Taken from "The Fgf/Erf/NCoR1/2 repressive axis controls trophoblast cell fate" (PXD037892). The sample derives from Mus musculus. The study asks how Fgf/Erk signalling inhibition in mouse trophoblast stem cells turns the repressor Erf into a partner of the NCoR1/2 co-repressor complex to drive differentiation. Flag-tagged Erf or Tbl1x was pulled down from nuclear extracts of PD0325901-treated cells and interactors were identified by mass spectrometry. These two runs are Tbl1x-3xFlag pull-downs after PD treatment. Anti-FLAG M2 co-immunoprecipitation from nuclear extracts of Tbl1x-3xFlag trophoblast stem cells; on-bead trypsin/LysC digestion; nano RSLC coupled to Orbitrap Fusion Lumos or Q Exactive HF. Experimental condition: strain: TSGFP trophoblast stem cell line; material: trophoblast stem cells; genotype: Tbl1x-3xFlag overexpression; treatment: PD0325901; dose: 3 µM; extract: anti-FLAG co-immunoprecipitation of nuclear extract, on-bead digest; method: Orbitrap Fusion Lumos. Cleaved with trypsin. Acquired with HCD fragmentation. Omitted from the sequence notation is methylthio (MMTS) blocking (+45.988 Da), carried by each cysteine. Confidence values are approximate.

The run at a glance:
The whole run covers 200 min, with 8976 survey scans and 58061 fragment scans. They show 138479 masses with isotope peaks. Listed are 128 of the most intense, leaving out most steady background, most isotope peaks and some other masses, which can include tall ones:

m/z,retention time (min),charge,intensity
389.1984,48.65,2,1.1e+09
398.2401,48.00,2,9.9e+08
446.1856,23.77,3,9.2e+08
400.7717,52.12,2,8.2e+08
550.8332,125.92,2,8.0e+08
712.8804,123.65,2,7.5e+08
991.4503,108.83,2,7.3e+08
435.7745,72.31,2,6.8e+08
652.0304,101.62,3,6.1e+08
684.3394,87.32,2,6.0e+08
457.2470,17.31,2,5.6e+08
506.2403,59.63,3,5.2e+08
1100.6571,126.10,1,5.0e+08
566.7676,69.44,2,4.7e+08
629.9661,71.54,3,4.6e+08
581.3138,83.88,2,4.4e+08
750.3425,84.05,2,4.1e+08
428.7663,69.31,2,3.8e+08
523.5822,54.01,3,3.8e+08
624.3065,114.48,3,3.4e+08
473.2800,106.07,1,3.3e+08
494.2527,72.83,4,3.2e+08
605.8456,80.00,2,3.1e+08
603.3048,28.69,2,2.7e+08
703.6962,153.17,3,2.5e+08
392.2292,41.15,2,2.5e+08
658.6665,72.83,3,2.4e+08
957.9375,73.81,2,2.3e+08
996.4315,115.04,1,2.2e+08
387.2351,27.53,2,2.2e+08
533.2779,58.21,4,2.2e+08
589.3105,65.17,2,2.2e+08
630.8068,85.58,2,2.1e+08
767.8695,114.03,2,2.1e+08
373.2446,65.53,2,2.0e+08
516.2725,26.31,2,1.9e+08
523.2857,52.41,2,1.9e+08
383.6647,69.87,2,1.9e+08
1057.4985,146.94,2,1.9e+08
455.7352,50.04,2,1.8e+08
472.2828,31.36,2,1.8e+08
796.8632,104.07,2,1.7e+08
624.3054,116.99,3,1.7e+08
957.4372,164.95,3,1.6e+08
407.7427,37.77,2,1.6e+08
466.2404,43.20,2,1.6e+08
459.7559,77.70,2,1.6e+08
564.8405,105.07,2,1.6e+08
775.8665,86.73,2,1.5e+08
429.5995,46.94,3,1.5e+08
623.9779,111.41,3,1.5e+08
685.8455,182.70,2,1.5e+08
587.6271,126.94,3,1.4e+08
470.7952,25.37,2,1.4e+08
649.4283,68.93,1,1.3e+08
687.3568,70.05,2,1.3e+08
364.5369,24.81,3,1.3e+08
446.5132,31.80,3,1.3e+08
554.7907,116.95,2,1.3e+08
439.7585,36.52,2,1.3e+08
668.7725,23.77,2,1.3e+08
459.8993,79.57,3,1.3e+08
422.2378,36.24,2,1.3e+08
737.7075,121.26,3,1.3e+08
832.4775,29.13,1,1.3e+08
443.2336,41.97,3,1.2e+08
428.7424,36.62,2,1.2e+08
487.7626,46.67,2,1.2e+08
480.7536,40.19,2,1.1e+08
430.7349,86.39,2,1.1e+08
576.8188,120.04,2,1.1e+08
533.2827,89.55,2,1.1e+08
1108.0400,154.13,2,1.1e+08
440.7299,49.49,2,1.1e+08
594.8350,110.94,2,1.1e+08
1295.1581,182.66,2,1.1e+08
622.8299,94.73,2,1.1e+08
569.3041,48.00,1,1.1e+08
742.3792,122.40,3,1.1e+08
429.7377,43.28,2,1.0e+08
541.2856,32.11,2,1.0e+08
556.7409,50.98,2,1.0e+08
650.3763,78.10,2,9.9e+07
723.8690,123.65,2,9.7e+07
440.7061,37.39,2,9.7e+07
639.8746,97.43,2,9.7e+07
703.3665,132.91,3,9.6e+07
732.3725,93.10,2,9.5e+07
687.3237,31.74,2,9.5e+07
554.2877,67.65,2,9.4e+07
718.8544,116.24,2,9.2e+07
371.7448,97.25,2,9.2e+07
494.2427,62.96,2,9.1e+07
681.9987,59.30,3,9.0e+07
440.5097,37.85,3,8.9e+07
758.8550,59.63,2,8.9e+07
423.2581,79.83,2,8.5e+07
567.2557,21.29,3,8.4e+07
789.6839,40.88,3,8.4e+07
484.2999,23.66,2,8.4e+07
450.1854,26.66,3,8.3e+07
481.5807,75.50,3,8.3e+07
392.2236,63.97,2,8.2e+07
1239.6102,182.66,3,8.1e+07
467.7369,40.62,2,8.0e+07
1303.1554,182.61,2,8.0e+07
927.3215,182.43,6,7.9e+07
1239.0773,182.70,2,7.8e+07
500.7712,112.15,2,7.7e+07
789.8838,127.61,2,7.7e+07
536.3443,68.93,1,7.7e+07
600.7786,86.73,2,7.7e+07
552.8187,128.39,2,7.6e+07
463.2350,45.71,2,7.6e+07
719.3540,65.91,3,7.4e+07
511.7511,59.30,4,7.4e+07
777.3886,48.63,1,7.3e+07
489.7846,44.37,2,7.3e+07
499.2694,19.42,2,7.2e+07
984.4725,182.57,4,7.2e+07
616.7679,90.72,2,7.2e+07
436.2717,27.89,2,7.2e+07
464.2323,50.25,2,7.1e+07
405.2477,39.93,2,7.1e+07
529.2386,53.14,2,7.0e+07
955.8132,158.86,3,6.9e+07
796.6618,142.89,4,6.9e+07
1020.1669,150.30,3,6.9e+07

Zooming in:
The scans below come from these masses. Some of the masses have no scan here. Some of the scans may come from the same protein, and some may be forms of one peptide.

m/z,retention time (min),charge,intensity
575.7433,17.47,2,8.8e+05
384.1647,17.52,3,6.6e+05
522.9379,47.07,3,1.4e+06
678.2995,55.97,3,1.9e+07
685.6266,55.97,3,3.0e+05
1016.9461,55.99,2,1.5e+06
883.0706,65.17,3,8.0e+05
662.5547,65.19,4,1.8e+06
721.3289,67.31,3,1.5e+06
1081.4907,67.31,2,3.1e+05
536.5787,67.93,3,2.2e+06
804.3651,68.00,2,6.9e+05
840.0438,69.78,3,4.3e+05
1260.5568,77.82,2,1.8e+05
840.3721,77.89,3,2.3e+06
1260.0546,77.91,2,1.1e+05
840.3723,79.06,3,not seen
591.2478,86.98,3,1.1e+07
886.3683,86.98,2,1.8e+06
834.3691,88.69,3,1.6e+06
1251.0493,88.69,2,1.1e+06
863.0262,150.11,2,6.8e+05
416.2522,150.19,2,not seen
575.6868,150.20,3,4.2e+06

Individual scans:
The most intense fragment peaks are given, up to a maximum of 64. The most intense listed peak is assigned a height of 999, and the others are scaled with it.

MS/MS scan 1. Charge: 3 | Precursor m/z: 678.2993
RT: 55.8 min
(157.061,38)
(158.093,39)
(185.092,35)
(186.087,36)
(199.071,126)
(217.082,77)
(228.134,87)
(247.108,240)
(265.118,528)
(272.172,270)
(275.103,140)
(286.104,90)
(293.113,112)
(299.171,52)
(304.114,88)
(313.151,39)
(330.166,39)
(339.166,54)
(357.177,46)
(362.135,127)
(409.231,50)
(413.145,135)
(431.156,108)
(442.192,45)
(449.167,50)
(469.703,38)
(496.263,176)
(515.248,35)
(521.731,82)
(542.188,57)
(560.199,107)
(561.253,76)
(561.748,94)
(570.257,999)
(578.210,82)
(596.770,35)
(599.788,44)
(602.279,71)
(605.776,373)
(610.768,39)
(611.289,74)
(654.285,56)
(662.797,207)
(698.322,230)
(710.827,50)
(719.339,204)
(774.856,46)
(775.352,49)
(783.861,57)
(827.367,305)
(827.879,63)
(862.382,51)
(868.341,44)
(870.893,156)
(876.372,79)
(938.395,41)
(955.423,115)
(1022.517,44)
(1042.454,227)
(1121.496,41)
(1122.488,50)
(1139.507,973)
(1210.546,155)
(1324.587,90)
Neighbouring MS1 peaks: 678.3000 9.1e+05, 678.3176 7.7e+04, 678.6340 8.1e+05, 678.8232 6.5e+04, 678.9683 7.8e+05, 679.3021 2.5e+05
Candidate peptides: {"EYSSELNAPSQESDSHPR": 0.99}
Source protein: RNA-binding protein 25 (Rbm25, B2RY56)
Matched peaks: 158.093 -> y1-NH3, 185.092 -> internal-PS, 186.087 -> internal-NA, 199.071 -> internal-SE-H2O, 217.082 -> internal-SE, 228.134 -> internal-LN, 265.118 -> a2, 272.172 -> y2, 275.103 -> b2-H2O, 286.104 -> internal-SSE-H2O, 293.113 -> b2, 299.171 -> internal-LNA, 304.114 -> internal-SSE, 313.151 -> internal-PSQ, 330.166 -> internal-SEL, 339.166 -> internal-ELN-H2O, 357.177 -> internal-ELN, 362.135 -> b3-H2O, 409.231 -> y3, 442.192 -> internal-PSQE, 449.167 -> b4-H2O, 469.703 -> y8-NH3 2+, 496.263 -> y4, 521.731 -> y9 2+, 561.253 -> y10-H2O 2+, 561.748 -> y10-NH3 2+, 570.257 -> y10 2+, 578.210 -> b5-H2O, 596.770 -> y11-H2O 2+, 605.776 -> y11 2+, 611.289 -> y5, 654.285 -> y12-NH3 2+, 662.797 -> y12 2+, 698.322 -> y6, 710.827 -> y13-NH3 2+, 719.339 -> y13 2+, 774.856 -> y14-H2O 2+, 775.352 -> y14-NH3 2+, 783.861 -> y14 2+, 827.367 -> y7, 862.382 -> y16-NH3 2+, 870.893 -> y16 2+, 876.372 -> b8-H2O, 938.395 -> y8-NH3, 955.423 -> y8, 1042.454 -> y9, 1121.496 -> y10-H2O, 1122.488 -> y10-NH3, 1139.507 -> y10, 1210.546 -> y11, 1324.587 -> y12

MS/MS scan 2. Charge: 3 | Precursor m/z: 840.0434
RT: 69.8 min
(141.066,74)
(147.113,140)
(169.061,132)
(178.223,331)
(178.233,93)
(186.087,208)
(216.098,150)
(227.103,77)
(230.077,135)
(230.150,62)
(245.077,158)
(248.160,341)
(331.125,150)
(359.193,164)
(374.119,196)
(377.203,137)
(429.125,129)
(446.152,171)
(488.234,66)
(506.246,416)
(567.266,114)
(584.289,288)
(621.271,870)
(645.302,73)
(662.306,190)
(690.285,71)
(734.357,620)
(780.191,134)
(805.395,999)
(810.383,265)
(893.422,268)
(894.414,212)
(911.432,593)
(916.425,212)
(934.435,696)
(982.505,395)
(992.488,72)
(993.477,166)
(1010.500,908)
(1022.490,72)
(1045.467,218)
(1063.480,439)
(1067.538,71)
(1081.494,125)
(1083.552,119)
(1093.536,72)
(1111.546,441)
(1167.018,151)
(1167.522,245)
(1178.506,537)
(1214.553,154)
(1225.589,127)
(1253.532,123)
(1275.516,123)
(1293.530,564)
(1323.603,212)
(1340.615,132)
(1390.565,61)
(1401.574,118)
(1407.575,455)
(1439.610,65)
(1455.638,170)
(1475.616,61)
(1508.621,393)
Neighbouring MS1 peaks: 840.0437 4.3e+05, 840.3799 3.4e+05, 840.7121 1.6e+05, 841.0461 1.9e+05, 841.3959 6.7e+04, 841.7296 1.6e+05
Candidate peptides: {"ANGNARPETVTNDDEEALDEETK": 0.99}
Source protein: RNA-binding protein 25 (Rbm25, B2RY56)
Matched peaks: 147.113 -> y1, 169.061 -> b2-NH3, 186.087 -> b2, 216.098 -> internal-TN, 227.103 -> internal-PE, 230.077 -> internal-ND, 230.150 -> y2-H2O, 245.077 -> internal-DE, 248.160 -> y2, 331.125 -> internal-TND, 359.193 -> y3-H2O, 374.119 -> internal-DEE, 377.203 -> y3, 446.152 -> internal-TNDD, 488.234 -> y4-H2O, 506.246 -> y4, 567.266 -> b6-NH3, 584.289 -> b6, 621.271 -> y5, 734.357 -> y6, 805.395 -> y7, 810.383 -> b8, 893.422 -> b9-H2O, 911.432 -> b9, 916.425 -> y8-H2O, 934.435 -> y8, 982.505 -> a10, 992.488 -> b10-H2O, 993.477 -> b10-NH3, 1010.500 -> b10, 1045.467 -> y9-H2O, 1063.480 -> y9, 1081.494 -> y19 2+, 1083.552 -> a11, 1093.536 -> b11-H2O, 1111.546 -> b11, 1167.018 -> y21 2+, 1167.522 -> y21 2+ 13C, 1178.506 -> y10, 1225.589 -> b12, 1275.516 -> y11-H2O, 1293.530 -> y11, 1340.615 -> b13, 1407.575 -> y12, 1455.638 -> b14, 1508.621 -> y13

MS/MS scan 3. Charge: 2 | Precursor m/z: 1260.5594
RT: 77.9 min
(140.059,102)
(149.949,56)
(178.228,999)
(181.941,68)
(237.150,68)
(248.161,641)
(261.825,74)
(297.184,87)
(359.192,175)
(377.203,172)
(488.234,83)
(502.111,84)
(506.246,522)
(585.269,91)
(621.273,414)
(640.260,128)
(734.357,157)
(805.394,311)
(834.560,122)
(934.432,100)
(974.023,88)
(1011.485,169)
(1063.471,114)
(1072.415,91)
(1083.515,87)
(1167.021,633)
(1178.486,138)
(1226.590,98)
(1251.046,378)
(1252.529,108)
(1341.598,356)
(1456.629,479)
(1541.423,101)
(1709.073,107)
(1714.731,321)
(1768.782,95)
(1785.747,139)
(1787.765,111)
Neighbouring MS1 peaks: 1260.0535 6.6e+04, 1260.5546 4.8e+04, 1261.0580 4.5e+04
Candidate peptides: {"AN[Deamidated]GNARPETVTNDDEEALDEETK via the M+1 peak": 0.90}
Source protein: RNA-binding protein 25 (Rbm25, B2RY56)
Matched peaks: 248.161 -> y2, 359.192 -> y3-H2O, 377.203 -> y3, 488.234 -> y4-H2O, 506.246 -> y4, 585.269 -> b6, 621.273 -> y5, 734.357 -> y6, 805.394 -> y7, 934.432 -> y8, 1011.485 -> b10, 1063.471 -> y9, 1167.021 -> y21 2+, 1226.590 -> b12, 1251.046 -> p-H2O 2+, 1341.598 -> b13, 1456.629 -> b14, 1714.731 -> b16, 1785.747 -> b17

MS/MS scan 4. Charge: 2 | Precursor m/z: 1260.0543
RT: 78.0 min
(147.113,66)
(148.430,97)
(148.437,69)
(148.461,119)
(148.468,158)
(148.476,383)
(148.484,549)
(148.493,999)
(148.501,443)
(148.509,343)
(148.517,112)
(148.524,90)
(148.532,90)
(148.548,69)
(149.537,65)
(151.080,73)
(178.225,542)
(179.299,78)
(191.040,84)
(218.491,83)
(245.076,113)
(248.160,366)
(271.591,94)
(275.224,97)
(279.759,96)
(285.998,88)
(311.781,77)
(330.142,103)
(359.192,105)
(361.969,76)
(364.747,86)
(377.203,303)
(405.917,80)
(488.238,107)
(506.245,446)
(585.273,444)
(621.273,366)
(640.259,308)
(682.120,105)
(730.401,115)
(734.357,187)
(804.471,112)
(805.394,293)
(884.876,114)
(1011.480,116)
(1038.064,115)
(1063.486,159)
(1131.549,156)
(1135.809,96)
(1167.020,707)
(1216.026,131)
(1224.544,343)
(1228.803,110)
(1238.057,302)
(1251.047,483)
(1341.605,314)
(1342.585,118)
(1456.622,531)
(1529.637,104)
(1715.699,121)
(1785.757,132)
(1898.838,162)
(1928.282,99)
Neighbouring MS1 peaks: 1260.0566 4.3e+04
Compared with scan 2, the neutral mass is about 0.99 Da heavier. Recurring here: scan 2's y2, y3, y4, y5, y6, y7, y9 and y21 2+. Shifted by that mass: scan 2's b6 to 585.273, b10 to 1011.480, b13 to 1341.605, b14 to 1456.622.
Candidate peptides: {"AN[Deamidated]GNARPETVTNDDEEALDEETK": 0.98}
Source protein: RNA-binding protein 25 (Rbm25, B2RY56)
Matched peaks: 147.113 -> y1, 245.076 -> internal-DE, 248.160 -> y2, 359.192 -> y3-H2O, 377.203 -> y3, 488.238 -> y4-H2O, 506.245 -> y4, 585.273 -> b6, 621.273 -> y5, 734.357 -> y6, 805.394 -> y7, 884.876 -> b17-NH3 2+, 1011.480 -> b10, 1063.486 -> y9, 1167.020 -> y21 2+, 1216.026 -> y22-NH3 2+, 1224.544 -> y22 2+, 1251.047 -> p-H2O 2+, 1341.605 -> b13, 1456.622 -> b14, 1785.757 -> b17, 1898.838 -> b18

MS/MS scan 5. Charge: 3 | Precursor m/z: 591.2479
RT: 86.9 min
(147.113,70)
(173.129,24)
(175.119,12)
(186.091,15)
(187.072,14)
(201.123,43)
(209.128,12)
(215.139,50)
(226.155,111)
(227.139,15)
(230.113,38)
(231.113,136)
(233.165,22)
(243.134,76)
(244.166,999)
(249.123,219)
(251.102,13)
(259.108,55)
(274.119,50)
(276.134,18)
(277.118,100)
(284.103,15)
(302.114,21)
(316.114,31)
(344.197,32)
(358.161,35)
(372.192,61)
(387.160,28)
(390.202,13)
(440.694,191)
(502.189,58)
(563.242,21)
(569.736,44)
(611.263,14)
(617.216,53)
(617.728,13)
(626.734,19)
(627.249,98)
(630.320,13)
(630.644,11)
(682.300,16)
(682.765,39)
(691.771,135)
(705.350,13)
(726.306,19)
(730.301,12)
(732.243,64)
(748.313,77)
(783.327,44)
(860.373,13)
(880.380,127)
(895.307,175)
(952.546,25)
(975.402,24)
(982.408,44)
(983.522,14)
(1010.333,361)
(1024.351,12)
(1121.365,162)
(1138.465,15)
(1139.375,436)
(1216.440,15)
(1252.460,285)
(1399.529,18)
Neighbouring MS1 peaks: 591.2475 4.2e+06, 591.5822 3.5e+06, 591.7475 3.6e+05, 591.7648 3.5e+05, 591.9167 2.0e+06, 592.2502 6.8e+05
Candidate peptides: {"EFLEDYDDDRDDPK": 0.99}
Source protein: RNA-binding protein 25 (Rbm25, B2RY56)
Matched peaks: 147.113 -> y1, 226.155 -> y2-H2O, 227.139 -> y2-NH3, 244.166 -> y2, 249.123 -> a2, 259.108 -> b2-H2O, 277.118 -> b2, 358.161 -> internal-LED, 372.192 -> b3-H2O, 387.160 -> internal-DDR, 390.202 -> b3, 502.189 -> internal-DDDR, 569.736 -> y9 2+, 627.249 -> y10 2+, 630.320 -> y5, 682.765 -> y11-H2O 2+, 691.771 -> y11 2+, 748.313 -> y12 2+, 860.373 -> y7, 975.402 -> y8, 1138.465 -> y9

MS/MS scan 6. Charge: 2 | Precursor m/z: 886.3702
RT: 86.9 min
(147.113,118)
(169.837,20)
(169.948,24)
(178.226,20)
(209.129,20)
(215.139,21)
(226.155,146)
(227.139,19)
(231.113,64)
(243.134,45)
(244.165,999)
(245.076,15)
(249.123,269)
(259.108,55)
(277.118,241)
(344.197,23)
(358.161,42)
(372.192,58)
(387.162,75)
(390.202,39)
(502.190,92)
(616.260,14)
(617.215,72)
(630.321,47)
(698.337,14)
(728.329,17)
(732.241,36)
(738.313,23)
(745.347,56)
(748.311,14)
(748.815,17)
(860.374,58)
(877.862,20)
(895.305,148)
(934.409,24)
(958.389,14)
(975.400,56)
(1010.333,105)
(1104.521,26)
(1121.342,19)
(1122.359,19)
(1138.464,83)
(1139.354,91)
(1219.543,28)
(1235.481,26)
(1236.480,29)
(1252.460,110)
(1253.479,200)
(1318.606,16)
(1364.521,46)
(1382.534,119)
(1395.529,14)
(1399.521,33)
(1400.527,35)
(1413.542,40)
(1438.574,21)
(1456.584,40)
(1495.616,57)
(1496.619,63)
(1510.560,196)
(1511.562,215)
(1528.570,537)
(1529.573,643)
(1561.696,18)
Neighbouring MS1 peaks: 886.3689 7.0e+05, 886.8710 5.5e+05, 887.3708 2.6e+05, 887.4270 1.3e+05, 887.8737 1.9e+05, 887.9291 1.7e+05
The same neutral mass as scan 5, in a different charge state and at about the same time. The peaks in common include scan 5's b3, y1, y2, y5, y7, y8, y9 and y12 2+.
Candidate peptides: {"EFLEDYDDDRDDPK": 0.99}
Source protein: RNA-binding protein 25 (Rbm25, B2RY56)
Matched peaks: 147.113 -> y1, 215.139 -> internal-LE-CO, 226.155 -> y2-H2O, 227.139 -> y2-NH3, 243.134 -> internal-LE, 244.165 -> y2, 245.076 -> internal-ED, 249.123 -> a2, 259.108 -> b2-H2O, 277.118 -> b2, 358.161 -> internal-LED, 372.192 -> b3-H2O, 387.162 -> internal-DDR, 390.202 -> b3, 502.190 -> internal-DDDR, 616.260 -> b5-H2O, 630.321 -> y5, 745.347 -> y6, 748.311 -> y12 2+, 748.815 -> y12 2+ 13C, 860.374 -> y7, 877.862 -> p-NH3 2+, 975.400 -> y8, 1138.464 -> y9, 1235.481 -> y10-H2O, 1236.480 -> y10-H2O 13C, 1364.521 -> y11-H2O, 1382.534 -> y11, 1395.529 -> b11-H2O, 1413.542 -> b11, 1495.616 -> y12, 1496.619 -> y12 13C, 1510.560 -> b12-H2O, 1511.562 -> b12-H2O 13C, 1528.570 -> b12, 1529.573 -> b12 13C

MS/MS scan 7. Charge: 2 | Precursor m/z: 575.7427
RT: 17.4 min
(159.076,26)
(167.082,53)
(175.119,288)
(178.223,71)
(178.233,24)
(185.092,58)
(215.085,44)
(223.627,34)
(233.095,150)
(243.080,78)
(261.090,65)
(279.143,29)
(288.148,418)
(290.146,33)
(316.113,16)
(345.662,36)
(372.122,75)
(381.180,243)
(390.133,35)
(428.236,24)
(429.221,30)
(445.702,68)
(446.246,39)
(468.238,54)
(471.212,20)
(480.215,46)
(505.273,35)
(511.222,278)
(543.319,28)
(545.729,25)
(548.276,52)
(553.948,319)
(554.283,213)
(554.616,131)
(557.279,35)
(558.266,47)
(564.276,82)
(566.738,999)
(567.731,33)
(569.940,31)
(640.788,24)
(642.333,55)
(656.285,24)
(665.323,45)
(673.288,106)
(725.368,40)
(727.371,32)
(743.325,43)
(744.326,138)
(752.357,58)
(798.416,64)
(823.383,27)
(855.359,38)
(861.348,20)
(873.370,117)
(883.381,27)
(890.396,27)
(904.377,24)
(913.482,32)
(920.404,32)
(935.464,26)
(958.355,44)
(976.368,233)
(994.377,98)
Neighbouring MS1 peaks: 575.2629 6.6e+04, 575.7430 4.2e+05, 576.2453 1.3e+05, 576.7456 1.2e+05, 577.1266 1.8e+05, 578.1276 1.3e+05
Candidate peptides: {"EMEADERDR": 0.99}
Source protein: RNA-binding protein 25 (Rbm25, B2RY56)
Matched peaks: 175.119 -> y1, 233.095 -> a2, 243.080 -> b2-H2O, 261.090 -> b2, 279.143 -> y4-H2O 2+, 288.148 -> y4 2+, 290.146 -> y2, 316.113 -> internal-EAD, 345.662 -> y5 2+, 372.122 -> b3-H2O, 381.180 -> y6 2+, 390.133 -> b3, 428.236 -> y3-H2O, 429.221 -> y3-NH3, 445.702 -> y7 2+, 446.246 -> y3, 511.222 -> y8 2+, 557.279 -> y4-H2O, 558.266 -> y4-NH3, 566.738 -> p-H2O 2+, 673.288 -> y5-NH3, 744.326 -> y6-NH3, 861.348 -> b7, 873.370 -> y7-NH3, 890.396 -> y7, 958.355 -> b8-H2O, 976.368 -> b8
Further peaks fit a co-eluting peptide: RALEQEAHM[Oxidation]HSTAAR/3 at m/z 575.28, with 505.273 -> y5, 642.333 -> y6, 727.371 -> b6, 798.416 -> b7, 935.464 -> b8

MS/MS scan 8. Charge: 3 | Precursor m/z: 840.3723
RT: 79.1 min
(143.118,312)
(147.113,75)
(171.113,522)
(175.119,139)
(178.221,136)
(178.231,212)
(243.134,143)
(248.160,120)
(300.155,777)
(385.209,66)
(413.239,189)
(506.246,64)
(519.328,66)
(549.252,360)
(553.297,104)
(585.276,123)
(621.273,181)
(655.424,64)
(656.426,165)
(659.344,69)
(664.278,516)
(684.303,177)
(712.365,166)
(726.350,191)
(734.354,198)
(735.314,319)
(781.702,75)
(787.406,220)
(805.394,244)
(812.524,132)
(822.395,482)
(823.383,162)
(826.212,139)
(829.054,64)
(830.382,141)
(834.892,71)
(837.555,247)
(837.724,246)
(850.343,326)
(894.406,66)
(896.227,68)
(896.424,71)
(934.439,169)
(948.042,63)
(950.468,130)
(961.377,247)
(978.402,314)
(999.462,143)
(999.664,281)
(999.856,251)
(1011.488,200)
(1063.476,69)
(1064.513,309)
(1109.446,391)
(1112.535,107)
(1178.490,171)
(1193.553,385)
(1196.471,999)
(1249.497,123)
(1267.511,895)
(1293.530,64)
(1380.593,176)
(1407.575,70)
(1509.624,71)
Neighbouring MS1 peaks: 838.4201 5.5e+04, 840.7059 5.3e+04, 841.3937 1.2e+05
Same neutral mass as scan 4, in a different charge state. Recurring here: that scan's b10, y1, y2, y4, y5, y6, y7 and y9.
Candidate peptides: {"AN[Deamidated]GNARPETVTNDDEEALDEETK": 0.85}
Source protein: RNA-binding protein 25 (Rbm25, B2RY56)
Matched peaks: 147.113 -> y1, 248.160 -> y2, 506.246 -> y4, 585.276 -> b6, 621.273 -> y5, 734.354 -> y6, 805.394 -> y7, 894.406 -> b9-H2O, 934.439 -> y8, 1011.488 -> b10, 1063.476 -> y9, 1112.535 -> b11, 1293.530 -> y11, 1407.575 -> y12

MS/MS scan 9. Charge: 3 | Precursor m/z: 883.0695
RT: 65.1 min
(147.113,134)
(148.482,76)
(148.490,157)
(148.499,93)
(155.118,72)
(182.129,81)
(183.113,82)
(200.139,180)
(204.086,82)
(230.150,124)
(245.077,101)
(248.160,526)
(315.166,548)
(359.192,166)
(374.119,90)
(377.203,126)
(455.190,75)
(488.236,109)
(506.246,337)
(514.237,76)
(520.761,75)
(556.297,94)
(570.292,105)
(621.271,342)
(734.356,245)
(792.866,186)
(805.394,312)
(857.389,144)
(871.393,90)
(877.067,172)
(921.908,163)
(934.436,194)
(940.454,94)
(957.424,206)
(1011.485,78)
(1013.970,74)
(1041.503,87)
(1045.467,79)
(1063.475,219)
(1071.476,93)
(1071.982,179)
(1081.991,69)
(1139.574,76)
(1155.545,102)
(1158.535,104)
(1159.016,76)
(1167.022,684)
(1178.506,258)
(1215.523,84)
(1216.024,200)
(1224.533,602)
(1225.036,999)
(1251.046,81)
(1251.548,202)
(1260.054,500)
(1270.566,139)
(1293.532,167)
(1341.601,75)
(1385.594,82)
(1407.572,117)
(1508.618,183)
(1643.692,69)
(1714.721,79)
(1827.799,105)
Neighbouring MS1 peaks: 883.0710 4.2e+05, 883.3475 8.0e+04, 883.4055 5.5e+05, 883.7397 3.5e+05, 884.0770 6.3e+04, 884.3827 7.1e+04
Against scan 8, this peptide measures about 128.09 Da heavier. The peaks in common include scan 8's y4, y5, y6, y7, y8, y9, y11 and y12. Moved by the same mass: scan 8's b10 to 1139.574 (b11 here).
Candidate peptides: {"KAN[Deamidated]GNARPETVTNDDEEALDEETK": 0.98}
Source protein: RNA-binding protein 25 (Rbm25, B2RY56)
Matched peaks: 147.113 -> y1, 182.129 -> b2-H2O, 183.113 -> b2-NH3, 200.139 -> b2, 230.150 -> y2-H2O, 245.077 -> internal-DE, 248.160 -> y2, 315.166 -> b3, 359.192 -> y3-H2O, 374.119 -> internal-DEE, 377.203 -> y3, 488.236 -> y4-H2O, 506.246 -> y4, 520.761 -> b10 2+, 570.292 -> b11 2+, 621.271 -> y5, 734.356 -> y6, 792.866 -> b15 2+, 805.394 -> y7, 857.389 -> b16 2+, 877.067 -> p-H2O 3+, 921.908 -> b17 2+, 934.436 -> y8, 957.424 -> b18 2+, 1013.970 -> b19 2+, 1045.467 -> y9-H2O, 1063.475 -> y9, 1071.476 -> b20 2+, 1071.982 -> b20 2+ 13C, 1139.574 -> b11, 1167.022 -> y21 2+, 1178.506 -> y10, 1215.523 -> y22-H2O 2+, 1216.024 -> y22-NH3 2+, 1224.533 -> y22 2+, 1225.036 -> y22 2+ 13C, 1251.046 -> b23 2+, 1251.548 -> y23-NH3 2+, 1260.054 -> y23 2+, 1293.532 -> y11, 1407.572 -> y12, 1508.618 -> y13

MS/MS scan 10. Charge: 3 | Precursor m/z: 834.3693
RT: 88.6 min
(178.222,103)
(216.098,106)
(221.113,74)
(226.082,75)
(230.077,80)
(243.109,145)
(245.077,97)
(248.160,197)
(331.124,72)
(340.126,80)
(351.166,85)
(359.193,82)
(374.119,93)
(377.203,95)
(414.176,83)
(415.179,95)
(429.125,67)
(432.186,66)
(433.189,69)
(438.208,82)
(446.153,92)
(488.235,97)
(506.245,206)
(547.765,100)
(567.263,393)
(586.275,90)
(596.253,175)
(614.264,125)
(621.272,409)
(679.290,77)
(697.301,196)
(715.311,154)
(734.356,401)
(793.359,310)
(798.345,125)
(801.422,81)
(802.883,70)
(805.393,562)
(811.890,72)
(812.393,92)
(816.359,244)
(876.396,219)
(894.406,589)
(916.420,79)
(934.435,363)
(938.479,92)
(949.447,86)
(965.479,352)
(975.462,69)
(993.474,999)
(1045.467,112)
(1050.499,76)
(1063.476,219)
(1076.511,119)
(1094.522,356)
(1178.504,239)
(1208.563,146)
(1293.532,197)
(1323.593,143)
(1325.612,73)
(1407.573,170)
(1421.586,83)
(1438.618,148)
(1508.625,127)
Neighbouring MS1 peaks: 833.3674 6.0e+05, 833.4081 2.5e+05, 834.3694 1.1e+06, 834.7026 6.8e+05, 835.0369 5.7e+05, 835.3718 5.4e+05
Against scan 2, this peptide measures about 17.02 Da lighter. Recurring here: scan 2's y6, y7, y8, y9, y10, y11, y12 and y13. Moved by the same mass: scan 2's b6 to 567.263, b8 to 793.359, b9 to 894.406, b10 to 993.474, b11 to 1094.522.
Candidate peptides: {"ANGN[Ammonia-loss]ARPETVTNDDEEALDEETK": 0.60, "AN[Ammonia-loss]GNARPETVTNDDEEALDEETK": 0.10}
Localization is not certain.
Source protein: RNA-binding protein 25 (Rbm25, B2RY56), if the peptide is right
Matched peaks for the first candidate: 216.098 -> internal-TN, 226.082 -> b3-NH3, 230.077 -> internal-ND, 243.109 -> b3, 245.077 -> internal-DE, 248.160 -> y2, 331.124 -> internal-TND, 340.126 -> b4, 359.193 -> y3-H2O, 374.119 -> internal-DEE, 377.203 -> y3, 446.153 -> internal-TNDD, 488.235 -> y4-H2O, 506.245 -> y4, 547.765 -> b11 2+, 567.263 -> b6, 621.272 -> y5, 734.356 -> y6, 793.359 -> b8, 805.393 -> y7, 876.396 -> b9-H2O, 894.406 -> b9, 916.420 -> y8-H2O, 934.435 -> y8, 965.479 -> a10, 975.462 -> b10-H2O, 993.474 -> b10, 1045.467 -> y9-H2O, 1063.476 -> y9, 1076.511 -> b11-H2O, 1094.522 -> b11, 1178.504 -> y10, 1208.563 -> b12, 1293.532 -> y11, 1323.593 -> b13, 1407.573 -> y12, 1421.586 -> b14-NH3, 1438.618 -> b14, 1508.625 -> y13

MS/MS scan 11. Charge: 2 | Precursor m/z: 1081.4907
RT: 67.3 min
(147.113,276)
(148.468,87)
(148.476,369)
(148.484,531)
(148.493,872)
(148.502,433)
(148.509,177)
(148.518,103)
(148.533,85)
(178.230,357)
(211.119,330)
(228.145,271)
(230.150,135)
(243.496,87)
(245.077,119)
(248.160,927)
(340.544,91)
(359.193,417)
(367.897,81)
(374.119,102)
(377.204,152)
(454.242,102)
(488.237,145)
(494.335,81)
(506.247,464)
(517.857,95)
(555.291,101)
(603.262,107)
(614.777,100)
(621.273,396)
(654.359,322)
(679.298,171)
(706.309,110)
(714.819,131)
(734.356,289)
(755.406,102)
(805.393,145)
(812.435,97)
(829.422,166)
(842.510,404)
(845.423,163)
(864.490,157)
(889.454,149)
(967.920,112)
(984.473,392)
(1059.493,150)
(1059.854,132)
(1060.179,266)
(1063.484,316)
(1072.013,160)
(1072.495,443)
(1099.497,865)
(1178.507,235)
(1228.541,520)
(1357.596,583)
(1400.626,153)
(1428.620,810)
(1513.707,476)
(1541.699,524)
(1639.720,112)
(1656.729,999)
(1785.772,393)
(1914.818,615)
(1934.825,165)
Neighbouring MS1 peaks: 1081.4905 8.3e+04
Against scan 2, the neutral mass is about 356.14 Da lighter. Recurring here: scan 2's y2, y3, y4, y5, y6, y7, y9 and y10. Shifted by that mass: scan 2's b6 to 228.145 (b2 here), b8 to 454.242 (b4 here), b9 to 555.291 (b5 here), b10 to 654.359 (b6 here), b11 to 755.406 (b7 here).
Candidate peptides: {"ARPETVTNDDEEALDEETK": 0.99}
Source protein: RNA-binding protein 25 (Rbm25, B2RY56)
Matched peaks: 147.113 -> y1, 211.119 -> b2-NH3, 228.145 -> b2, 230.150 -> y2-H2O, 245.077 -> internal-DE, 248.160 -> y2, 359.193 -> y3-H2O, 374.119 -> internal-DEE, 377.204 -> y3, 454.242 -> b4, 488.237 -> y4-H2O, 506.247 -> y4, 555.291 -> b5, 603.262 -> y5-H2O, 614.777 -> b11 2+, 621.273 -> y5, 654.359 -> b6, 679.298 -> b12 2+, 706.309 -> b13-NH3 2+, 714.819 -> b13 2+, 734.356 -> y6, 755.406 -> b7, 805.393 -> y7, 967.920 -> y17 2+, 984.473 -> b9, 1063.484 -> y9, 1072.495 -> p-H2O 2+, 1099.497 -> b10, 1178.507 -> y10, 1228.541 -> b11, 1357.596 -> b12, 1400.626 -> a13, 1428.620 -> b13, 1513.707 -> a14, 1541.699 -> b14, 1639.720 -> b15-NH3, 1656.729 -> b15, 1785.772 -> b16, 1914.818 -> b17, 1934.825 -> y17

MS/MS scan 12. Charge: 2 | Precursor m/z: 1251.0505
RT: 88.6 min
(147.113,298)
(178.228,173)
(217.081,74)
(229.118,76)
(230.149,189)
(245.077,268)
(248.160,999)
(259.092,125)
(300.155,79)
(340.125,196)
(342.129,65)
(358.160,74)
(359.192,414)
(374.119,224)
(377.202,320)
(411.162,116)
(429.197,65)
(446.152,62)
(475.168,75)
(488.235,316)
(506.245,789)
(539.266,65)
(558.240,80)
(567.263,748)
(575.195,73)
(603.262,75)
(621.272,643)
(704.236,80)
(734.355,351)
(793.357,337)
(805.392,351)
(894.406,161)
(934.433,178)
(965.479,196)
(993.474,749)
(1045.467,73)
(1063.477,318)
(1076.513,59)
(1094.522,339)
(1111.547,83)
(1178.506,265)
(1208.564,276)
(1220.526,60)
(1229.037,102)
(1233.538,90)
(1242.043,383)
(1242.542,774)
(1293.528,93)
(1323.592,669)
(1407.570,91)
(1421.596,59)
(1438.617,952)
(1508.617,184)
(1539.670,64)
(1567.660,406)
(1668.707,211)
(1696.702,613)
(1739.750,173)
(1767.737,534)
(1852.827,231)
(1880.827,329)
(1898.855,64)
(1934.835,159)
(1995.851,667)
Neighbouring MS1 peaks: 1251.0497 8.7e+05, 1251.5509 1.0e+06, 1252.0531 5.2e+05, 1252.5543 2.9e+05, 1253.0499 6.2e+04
Candidate peptides: {"AN[Ammonia-loss]GNARPETVTNDDEEALDEETK": 0.35, "ANGN[Ammonia-loss]ARPETVTNDDEEALDEETK": 0.35}
Localization is not certain.
Source protein: RNA-binding protein 25 (Rbm25, B2RY56), if the peptide is right
Matched peaks for the first candidate: 147.113 -> y1, 217.081 -> internal-DE-CO, 229.118 -> internal-LD, 230.149 -> y2-H2O, 245.077 -> internal-DE, 248.160 -> y2, 259.092 -> internal-EE, 300.155 -> internal-ALD, 340.125 -> b4, 358.160 -> internal-LDE, 359.192 -> y3-H2O, 374.119 -> internal-DEE, 377.202 -> y3, 411.162 -> b5, 429.197 -> internal-EALD, 446.152 -> internal-TNDD, 475.168 -> internal-DEET, 488.235 -> y4-H2O, 506.245 -> y4, 539.266 -> a6, 567.263 -> b6, 603.262 -> y5-H2O, 621.272 -> y5, 734.355 -> y6, 793.357 -> b8, 805.392 -> y7, 894.406 -> b9, 934.433 -> y8, 965.479 -> a10, 993.474 -> b10, 1045.467 -> y9-H2O, 1063.477 -> y9, 1076.513 -> b11-H2O, 1094.522 -> b11, 1178.506 -> y10, 1208.564 -> b12, 1242.043 -> p-H2O 2+, 1242.542 -> p-NH3 2+, 1293.528 -> y11, 1323.592 -> b13, 1407.570 -> y12, 1421.596 -> b14-NH3, 1438.617 -> b14, 1508.617 -> y13, 1539.670 -> a15, 1567.660 -> b15, 1668.707 -> a16, 1696.702 -> b16, 1739.750 -> a17, 1767.737 -> b17, 1852.827 -> a18, 1880.827 -> b18, 1934.835 -> y17, 1995.851 -> b19

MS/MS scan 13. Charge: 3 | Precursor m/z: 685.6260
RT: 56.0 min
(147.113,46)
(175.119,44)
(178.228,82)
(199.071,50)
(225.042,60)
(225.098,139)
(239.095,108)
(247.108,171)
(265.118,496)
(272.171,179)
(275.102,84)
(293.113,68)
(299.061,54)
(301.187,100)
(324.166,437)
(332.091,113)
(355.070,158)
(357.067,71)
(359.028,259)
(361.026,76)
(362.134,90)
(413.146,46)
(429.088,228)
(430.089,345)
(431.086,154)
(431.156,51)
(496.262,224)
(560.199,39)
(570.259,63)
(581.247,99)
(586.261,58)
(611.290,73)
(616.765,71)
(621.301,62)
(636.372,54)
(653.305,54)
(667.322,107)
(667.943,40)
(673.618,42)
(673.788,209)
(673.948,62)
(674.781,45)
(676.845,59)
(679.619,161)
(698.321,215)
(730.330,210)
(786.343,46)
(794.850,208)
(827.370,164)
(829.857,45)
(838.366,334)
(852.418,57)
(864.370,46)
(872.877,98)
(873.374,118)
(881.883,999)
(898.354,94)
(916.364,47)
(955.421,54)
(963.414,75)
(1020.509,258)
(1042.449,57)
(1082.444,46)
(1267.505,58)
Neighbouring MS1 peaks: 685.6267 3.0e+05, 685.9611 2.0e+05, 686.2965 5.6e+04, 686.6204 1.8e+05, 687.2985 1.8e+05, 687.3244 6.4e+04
Candidate peptides: not identified

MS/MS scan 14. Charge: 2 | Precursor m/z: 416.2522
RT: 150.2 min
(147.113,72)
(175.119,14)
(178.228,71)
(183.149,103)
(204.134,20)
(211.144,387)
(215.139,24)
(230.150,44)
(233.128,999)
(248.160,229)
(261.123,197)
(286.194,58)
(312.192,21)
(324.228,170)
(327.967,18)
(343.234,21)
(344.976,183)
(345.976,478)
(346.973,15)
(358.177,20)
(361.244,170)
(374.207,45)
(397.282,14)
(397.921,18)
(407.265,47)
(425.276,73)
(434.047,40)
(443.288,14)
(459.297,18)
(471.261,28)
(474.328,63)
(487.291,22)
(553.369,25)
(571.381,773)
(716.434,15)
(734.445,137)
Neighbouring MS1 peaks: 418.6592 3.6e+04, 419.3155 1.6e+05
Candidate peptides: {"PYPLITK": 0.99}
Source protein: RNA-binding protein 25 (Rbm25, B2RY56)
Matched peaks: 147.113 -> y1, 183.149 -> internal-PL-CO, 211.144 -> internal-PL, 215.139 -> internal-IT, 230.150 -> y2-H2O, 233.128 -> a2, 248.160 -> y2, 261.123 -> b2, 286.194 -> y5 2+, 324.228 -> internal-PLI, 343.234 -> y3-H2O, 358.177 -> b3, 361.244 -> y3, 374.207 -> internal-YPL, 425.276 -> internal-PLIT, 471.261 -> b4, 474.328 -> y4, 487.291 -> internal-YPLI, 553.369 -> y5-H2O, 571.381 -> y5, 716.434 -> y6-H2O, 734.445 -> y6

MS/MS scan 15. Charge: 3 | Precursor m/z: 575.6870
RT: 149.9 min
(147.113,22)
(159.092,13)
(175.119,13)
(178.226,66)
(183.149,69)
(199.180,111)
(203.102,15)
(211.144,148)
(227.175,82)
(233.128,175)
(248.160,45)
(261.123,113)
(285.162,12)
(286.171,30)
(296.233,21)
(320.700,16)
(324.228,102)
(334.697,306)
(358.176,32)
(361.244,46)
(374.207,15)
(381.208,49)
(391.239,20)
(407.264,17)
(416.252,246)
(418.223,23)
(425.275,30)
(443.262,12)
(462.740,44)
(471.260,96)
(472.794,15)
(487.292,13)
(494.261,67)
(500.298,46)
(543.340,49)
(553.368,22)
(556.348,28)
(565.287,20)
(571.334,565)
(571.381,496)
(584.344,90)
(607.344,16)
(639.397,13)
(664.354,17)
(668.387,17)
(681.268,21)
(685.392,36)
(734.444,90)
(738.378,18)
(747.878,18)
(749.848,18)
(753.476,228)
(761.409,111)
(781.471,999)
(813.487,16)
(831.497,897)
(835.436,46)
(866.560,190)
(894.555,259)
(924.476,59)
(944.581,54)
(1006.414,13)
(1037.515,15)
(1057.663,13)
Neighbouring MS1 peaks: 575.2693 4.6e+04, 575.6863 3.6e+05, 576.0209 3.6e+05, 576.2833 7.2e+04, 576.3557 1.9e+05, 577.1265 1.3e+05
Compared with scan 14, the neutral mass is about 893.55 Da heavier. Recurring here: that scan's y1, y2, y3, y5 and y6.
Candidate peptides: {"RFPVAPLIPYPLITK": 0.99}
Source protein: RNA-binding protein 25 (Rbm25, B2RY56)
Matched peaks: 147.113 -> y1, 183.149 -> internal-PL-CO, 199.180 -> internal-LI-CO, 211.144 -> internal-PL, 227.175 -> internal-LI, 233.128 -> internal-PY-CO, 248.160 -> y2, 261.123 -> internal-PY, 286.171 -> b5 2+, 324.228 -> internal-PLI, 334.697 -> b6 2+, 358.176 -> internal-PYP, 361.244 -> y3, 374.207 -> internal-IPY, 391.239 -> b7 2+, 416.252 -> y7 2+, 425.275 -> internal-PLIT, 471.260 -> internal-IPYP, 472.794 -> y8 2+, 487.292 -> internal-LIPY, 500.298 -> b4, 543.340 -> a5, 553.368 -> y5-H2O, 571.334 -> b5, 571.381 -> y5, 584.344 -> internal-PLIPY, 668.387 -> b6, 685.392 -> internal-PYPLIT, 734.444 -> y6, 753.476 -> a7, 781.471 -> b7, 813.487 -> y7-H2O, 831.497 -> y7, 866.560 -> a8, 894.555 -> b8, 944.581 -> y8, 1057.663 -> y9

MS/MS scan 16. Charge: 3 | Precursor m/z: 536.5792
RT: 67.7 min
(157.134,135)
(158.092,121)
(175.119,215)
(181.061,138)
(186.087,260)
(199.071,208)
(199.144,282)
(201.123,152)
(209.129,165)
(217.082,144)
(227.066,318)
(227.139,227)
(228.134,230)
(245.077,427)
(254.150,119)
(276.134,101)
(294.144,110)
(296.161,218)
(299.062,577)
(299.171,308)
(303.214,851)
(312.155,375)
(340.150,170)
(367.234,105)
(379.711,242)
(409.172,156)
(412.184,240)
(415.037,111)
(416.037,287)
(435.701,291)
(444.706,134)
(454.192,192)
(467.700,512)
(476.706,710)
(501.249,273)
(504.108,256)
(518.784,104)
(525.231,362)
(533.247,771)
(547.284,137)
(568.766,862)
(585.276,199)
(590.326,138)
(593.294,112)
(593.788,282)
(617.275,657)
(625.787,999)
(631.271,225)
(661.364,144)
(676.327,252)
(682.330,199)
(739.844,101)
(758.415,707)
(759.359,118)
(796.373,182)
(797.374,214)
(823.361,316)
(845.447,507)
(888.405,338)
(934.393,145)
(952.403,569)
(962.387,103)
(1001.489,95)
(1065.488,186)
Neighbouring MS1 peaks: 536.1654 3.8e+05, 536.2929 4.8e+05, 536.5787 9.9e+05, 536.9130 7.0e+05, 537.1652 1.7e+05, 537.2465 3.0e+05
Candidate peptides: {"EDINAIEM[Oxidation]EEDKR": 0.99}
Source protein: RNA-binding protein 25 (Rbm25, B2RY56)
Matched peaks: 158.092 -> y1-NH3, 175.119 -> y1, 186.087 -> internal-NA, 217.082 -> a2, 227.066 -> b2-H2O, 228.134 -> internal-IN, 245.077 -> b2, 299.171 -> internal-INA, 303.214 -> y2, 340.150 -> b3-H2O, 412.184 -> y6 2+, 444.706 -> y7-CH4SO 2+, 454.192 -> b4-H2O, 467.700 -> y7-H2O 2+, 476.706 -> y7 2+, 501.249 -> y8-CH4SO 2+, 525.231 -> b5-H2O, 533.247 -> y8 2+, 547.284 -> y4, 568.766 -> y9 2+, 593.788 -> y10-CH4SO 2+, 617.275 -> y10-NH3 2+, 625.787 -> y10 2+, 676.327 -> y5, 682.330 -> y11 2+, 739.844 -> y12 2+, 759.359 -> y6-CH4SO, 823.361 -> y6, 888.405 -> y7-CH4SO, 934.393 -> y7-H2O, 952.403 -> y7, 1001.489 -> y8-CH4SO, 1065.488 -> y8

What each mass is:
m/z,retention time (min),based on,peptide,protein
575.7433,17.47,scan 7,EMEADERDR,Rbm25
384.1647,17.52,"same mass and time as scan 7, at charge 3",EMEADERDR,Rbm25
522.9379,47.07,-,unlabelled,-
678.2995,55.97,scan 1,EYSSELNAPSQESDSHPR,Rbm25
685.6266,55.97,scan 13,unlabelled,-
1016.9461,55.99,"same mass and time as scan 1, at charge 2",EYSSELNAPSQESDSHPR,Rbm25
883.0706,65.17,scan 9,KAN[Deamidated]GNARPETVTNDDEEALDEETK,Rbm25
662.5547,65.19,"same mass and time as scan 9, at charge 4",KAN[Deamidated]GNARPETVTNDDEEALDEETK,Rbm25
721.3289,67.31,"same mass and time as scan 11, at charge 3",ARPETVTNDDEEALDEETK,Rbm25
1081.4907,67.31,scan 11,ARPETVTNDDEEALDEETK,Rbm25
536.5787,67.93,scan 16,EDINAIEM[Oxidation]EEDKR,Rbm25
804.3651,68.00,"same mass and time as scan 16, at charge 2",EDINAIEM[Oxidation]EEDKR,Rbm25
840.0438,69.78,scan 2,ANGNARPETVTNDDEEALDEETK,Rbm25
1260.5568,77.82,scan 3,AN[Deamidated]GNARPETVTNDDEEALDEETK via the M+1 peak,Rbm25
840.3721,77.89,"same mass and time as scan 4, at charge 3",AN[Deamidated]GNARPETVTNDDEEALDEETK,Rbm25
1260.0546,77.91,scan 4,AN[Deamidated]GNARPETVTNDDEEALDEETK,Rbm25
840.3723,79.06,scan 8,AN[Deamidated]GNARPETVTNDDEEALDEETK,Rbm25
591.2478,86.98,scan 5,EFLEDYDDDRDDPK,Rbm25
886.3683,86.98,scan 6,EFLEDYDDDRDDPK,Rbm25
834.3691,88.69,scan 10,ANGN[Ammonia-loss]ARPETVTNDDEEALDEETK (uncertain),"Rbm25, if the peptide is right"
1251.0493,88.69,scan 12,AN[Ammonia-loss]GNARPETVTNDDEEALDEETK (only a guess),"Rbm25, if the peptide is right"
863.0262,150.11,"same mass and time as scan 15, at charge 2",RFPVAPLIPYPLITK,Rbm25
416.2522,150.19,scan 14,PYPLITK,Rbm25
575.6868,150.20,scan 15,RFPVAPLIPYPLITK,Rbm25

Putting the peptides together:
- Scans 1, 2, 3, 4, 5, 6, 7, 8, 9, 11, 14, 15 and 16: 9 peptides of RNA-binding protein 25 (Rbm25, B2RY56). These scans cover residues 177-200, 216-233, 246-273, 493-506 and 523-531 of its 838 residues. Scans 10 and 12 may belong here too.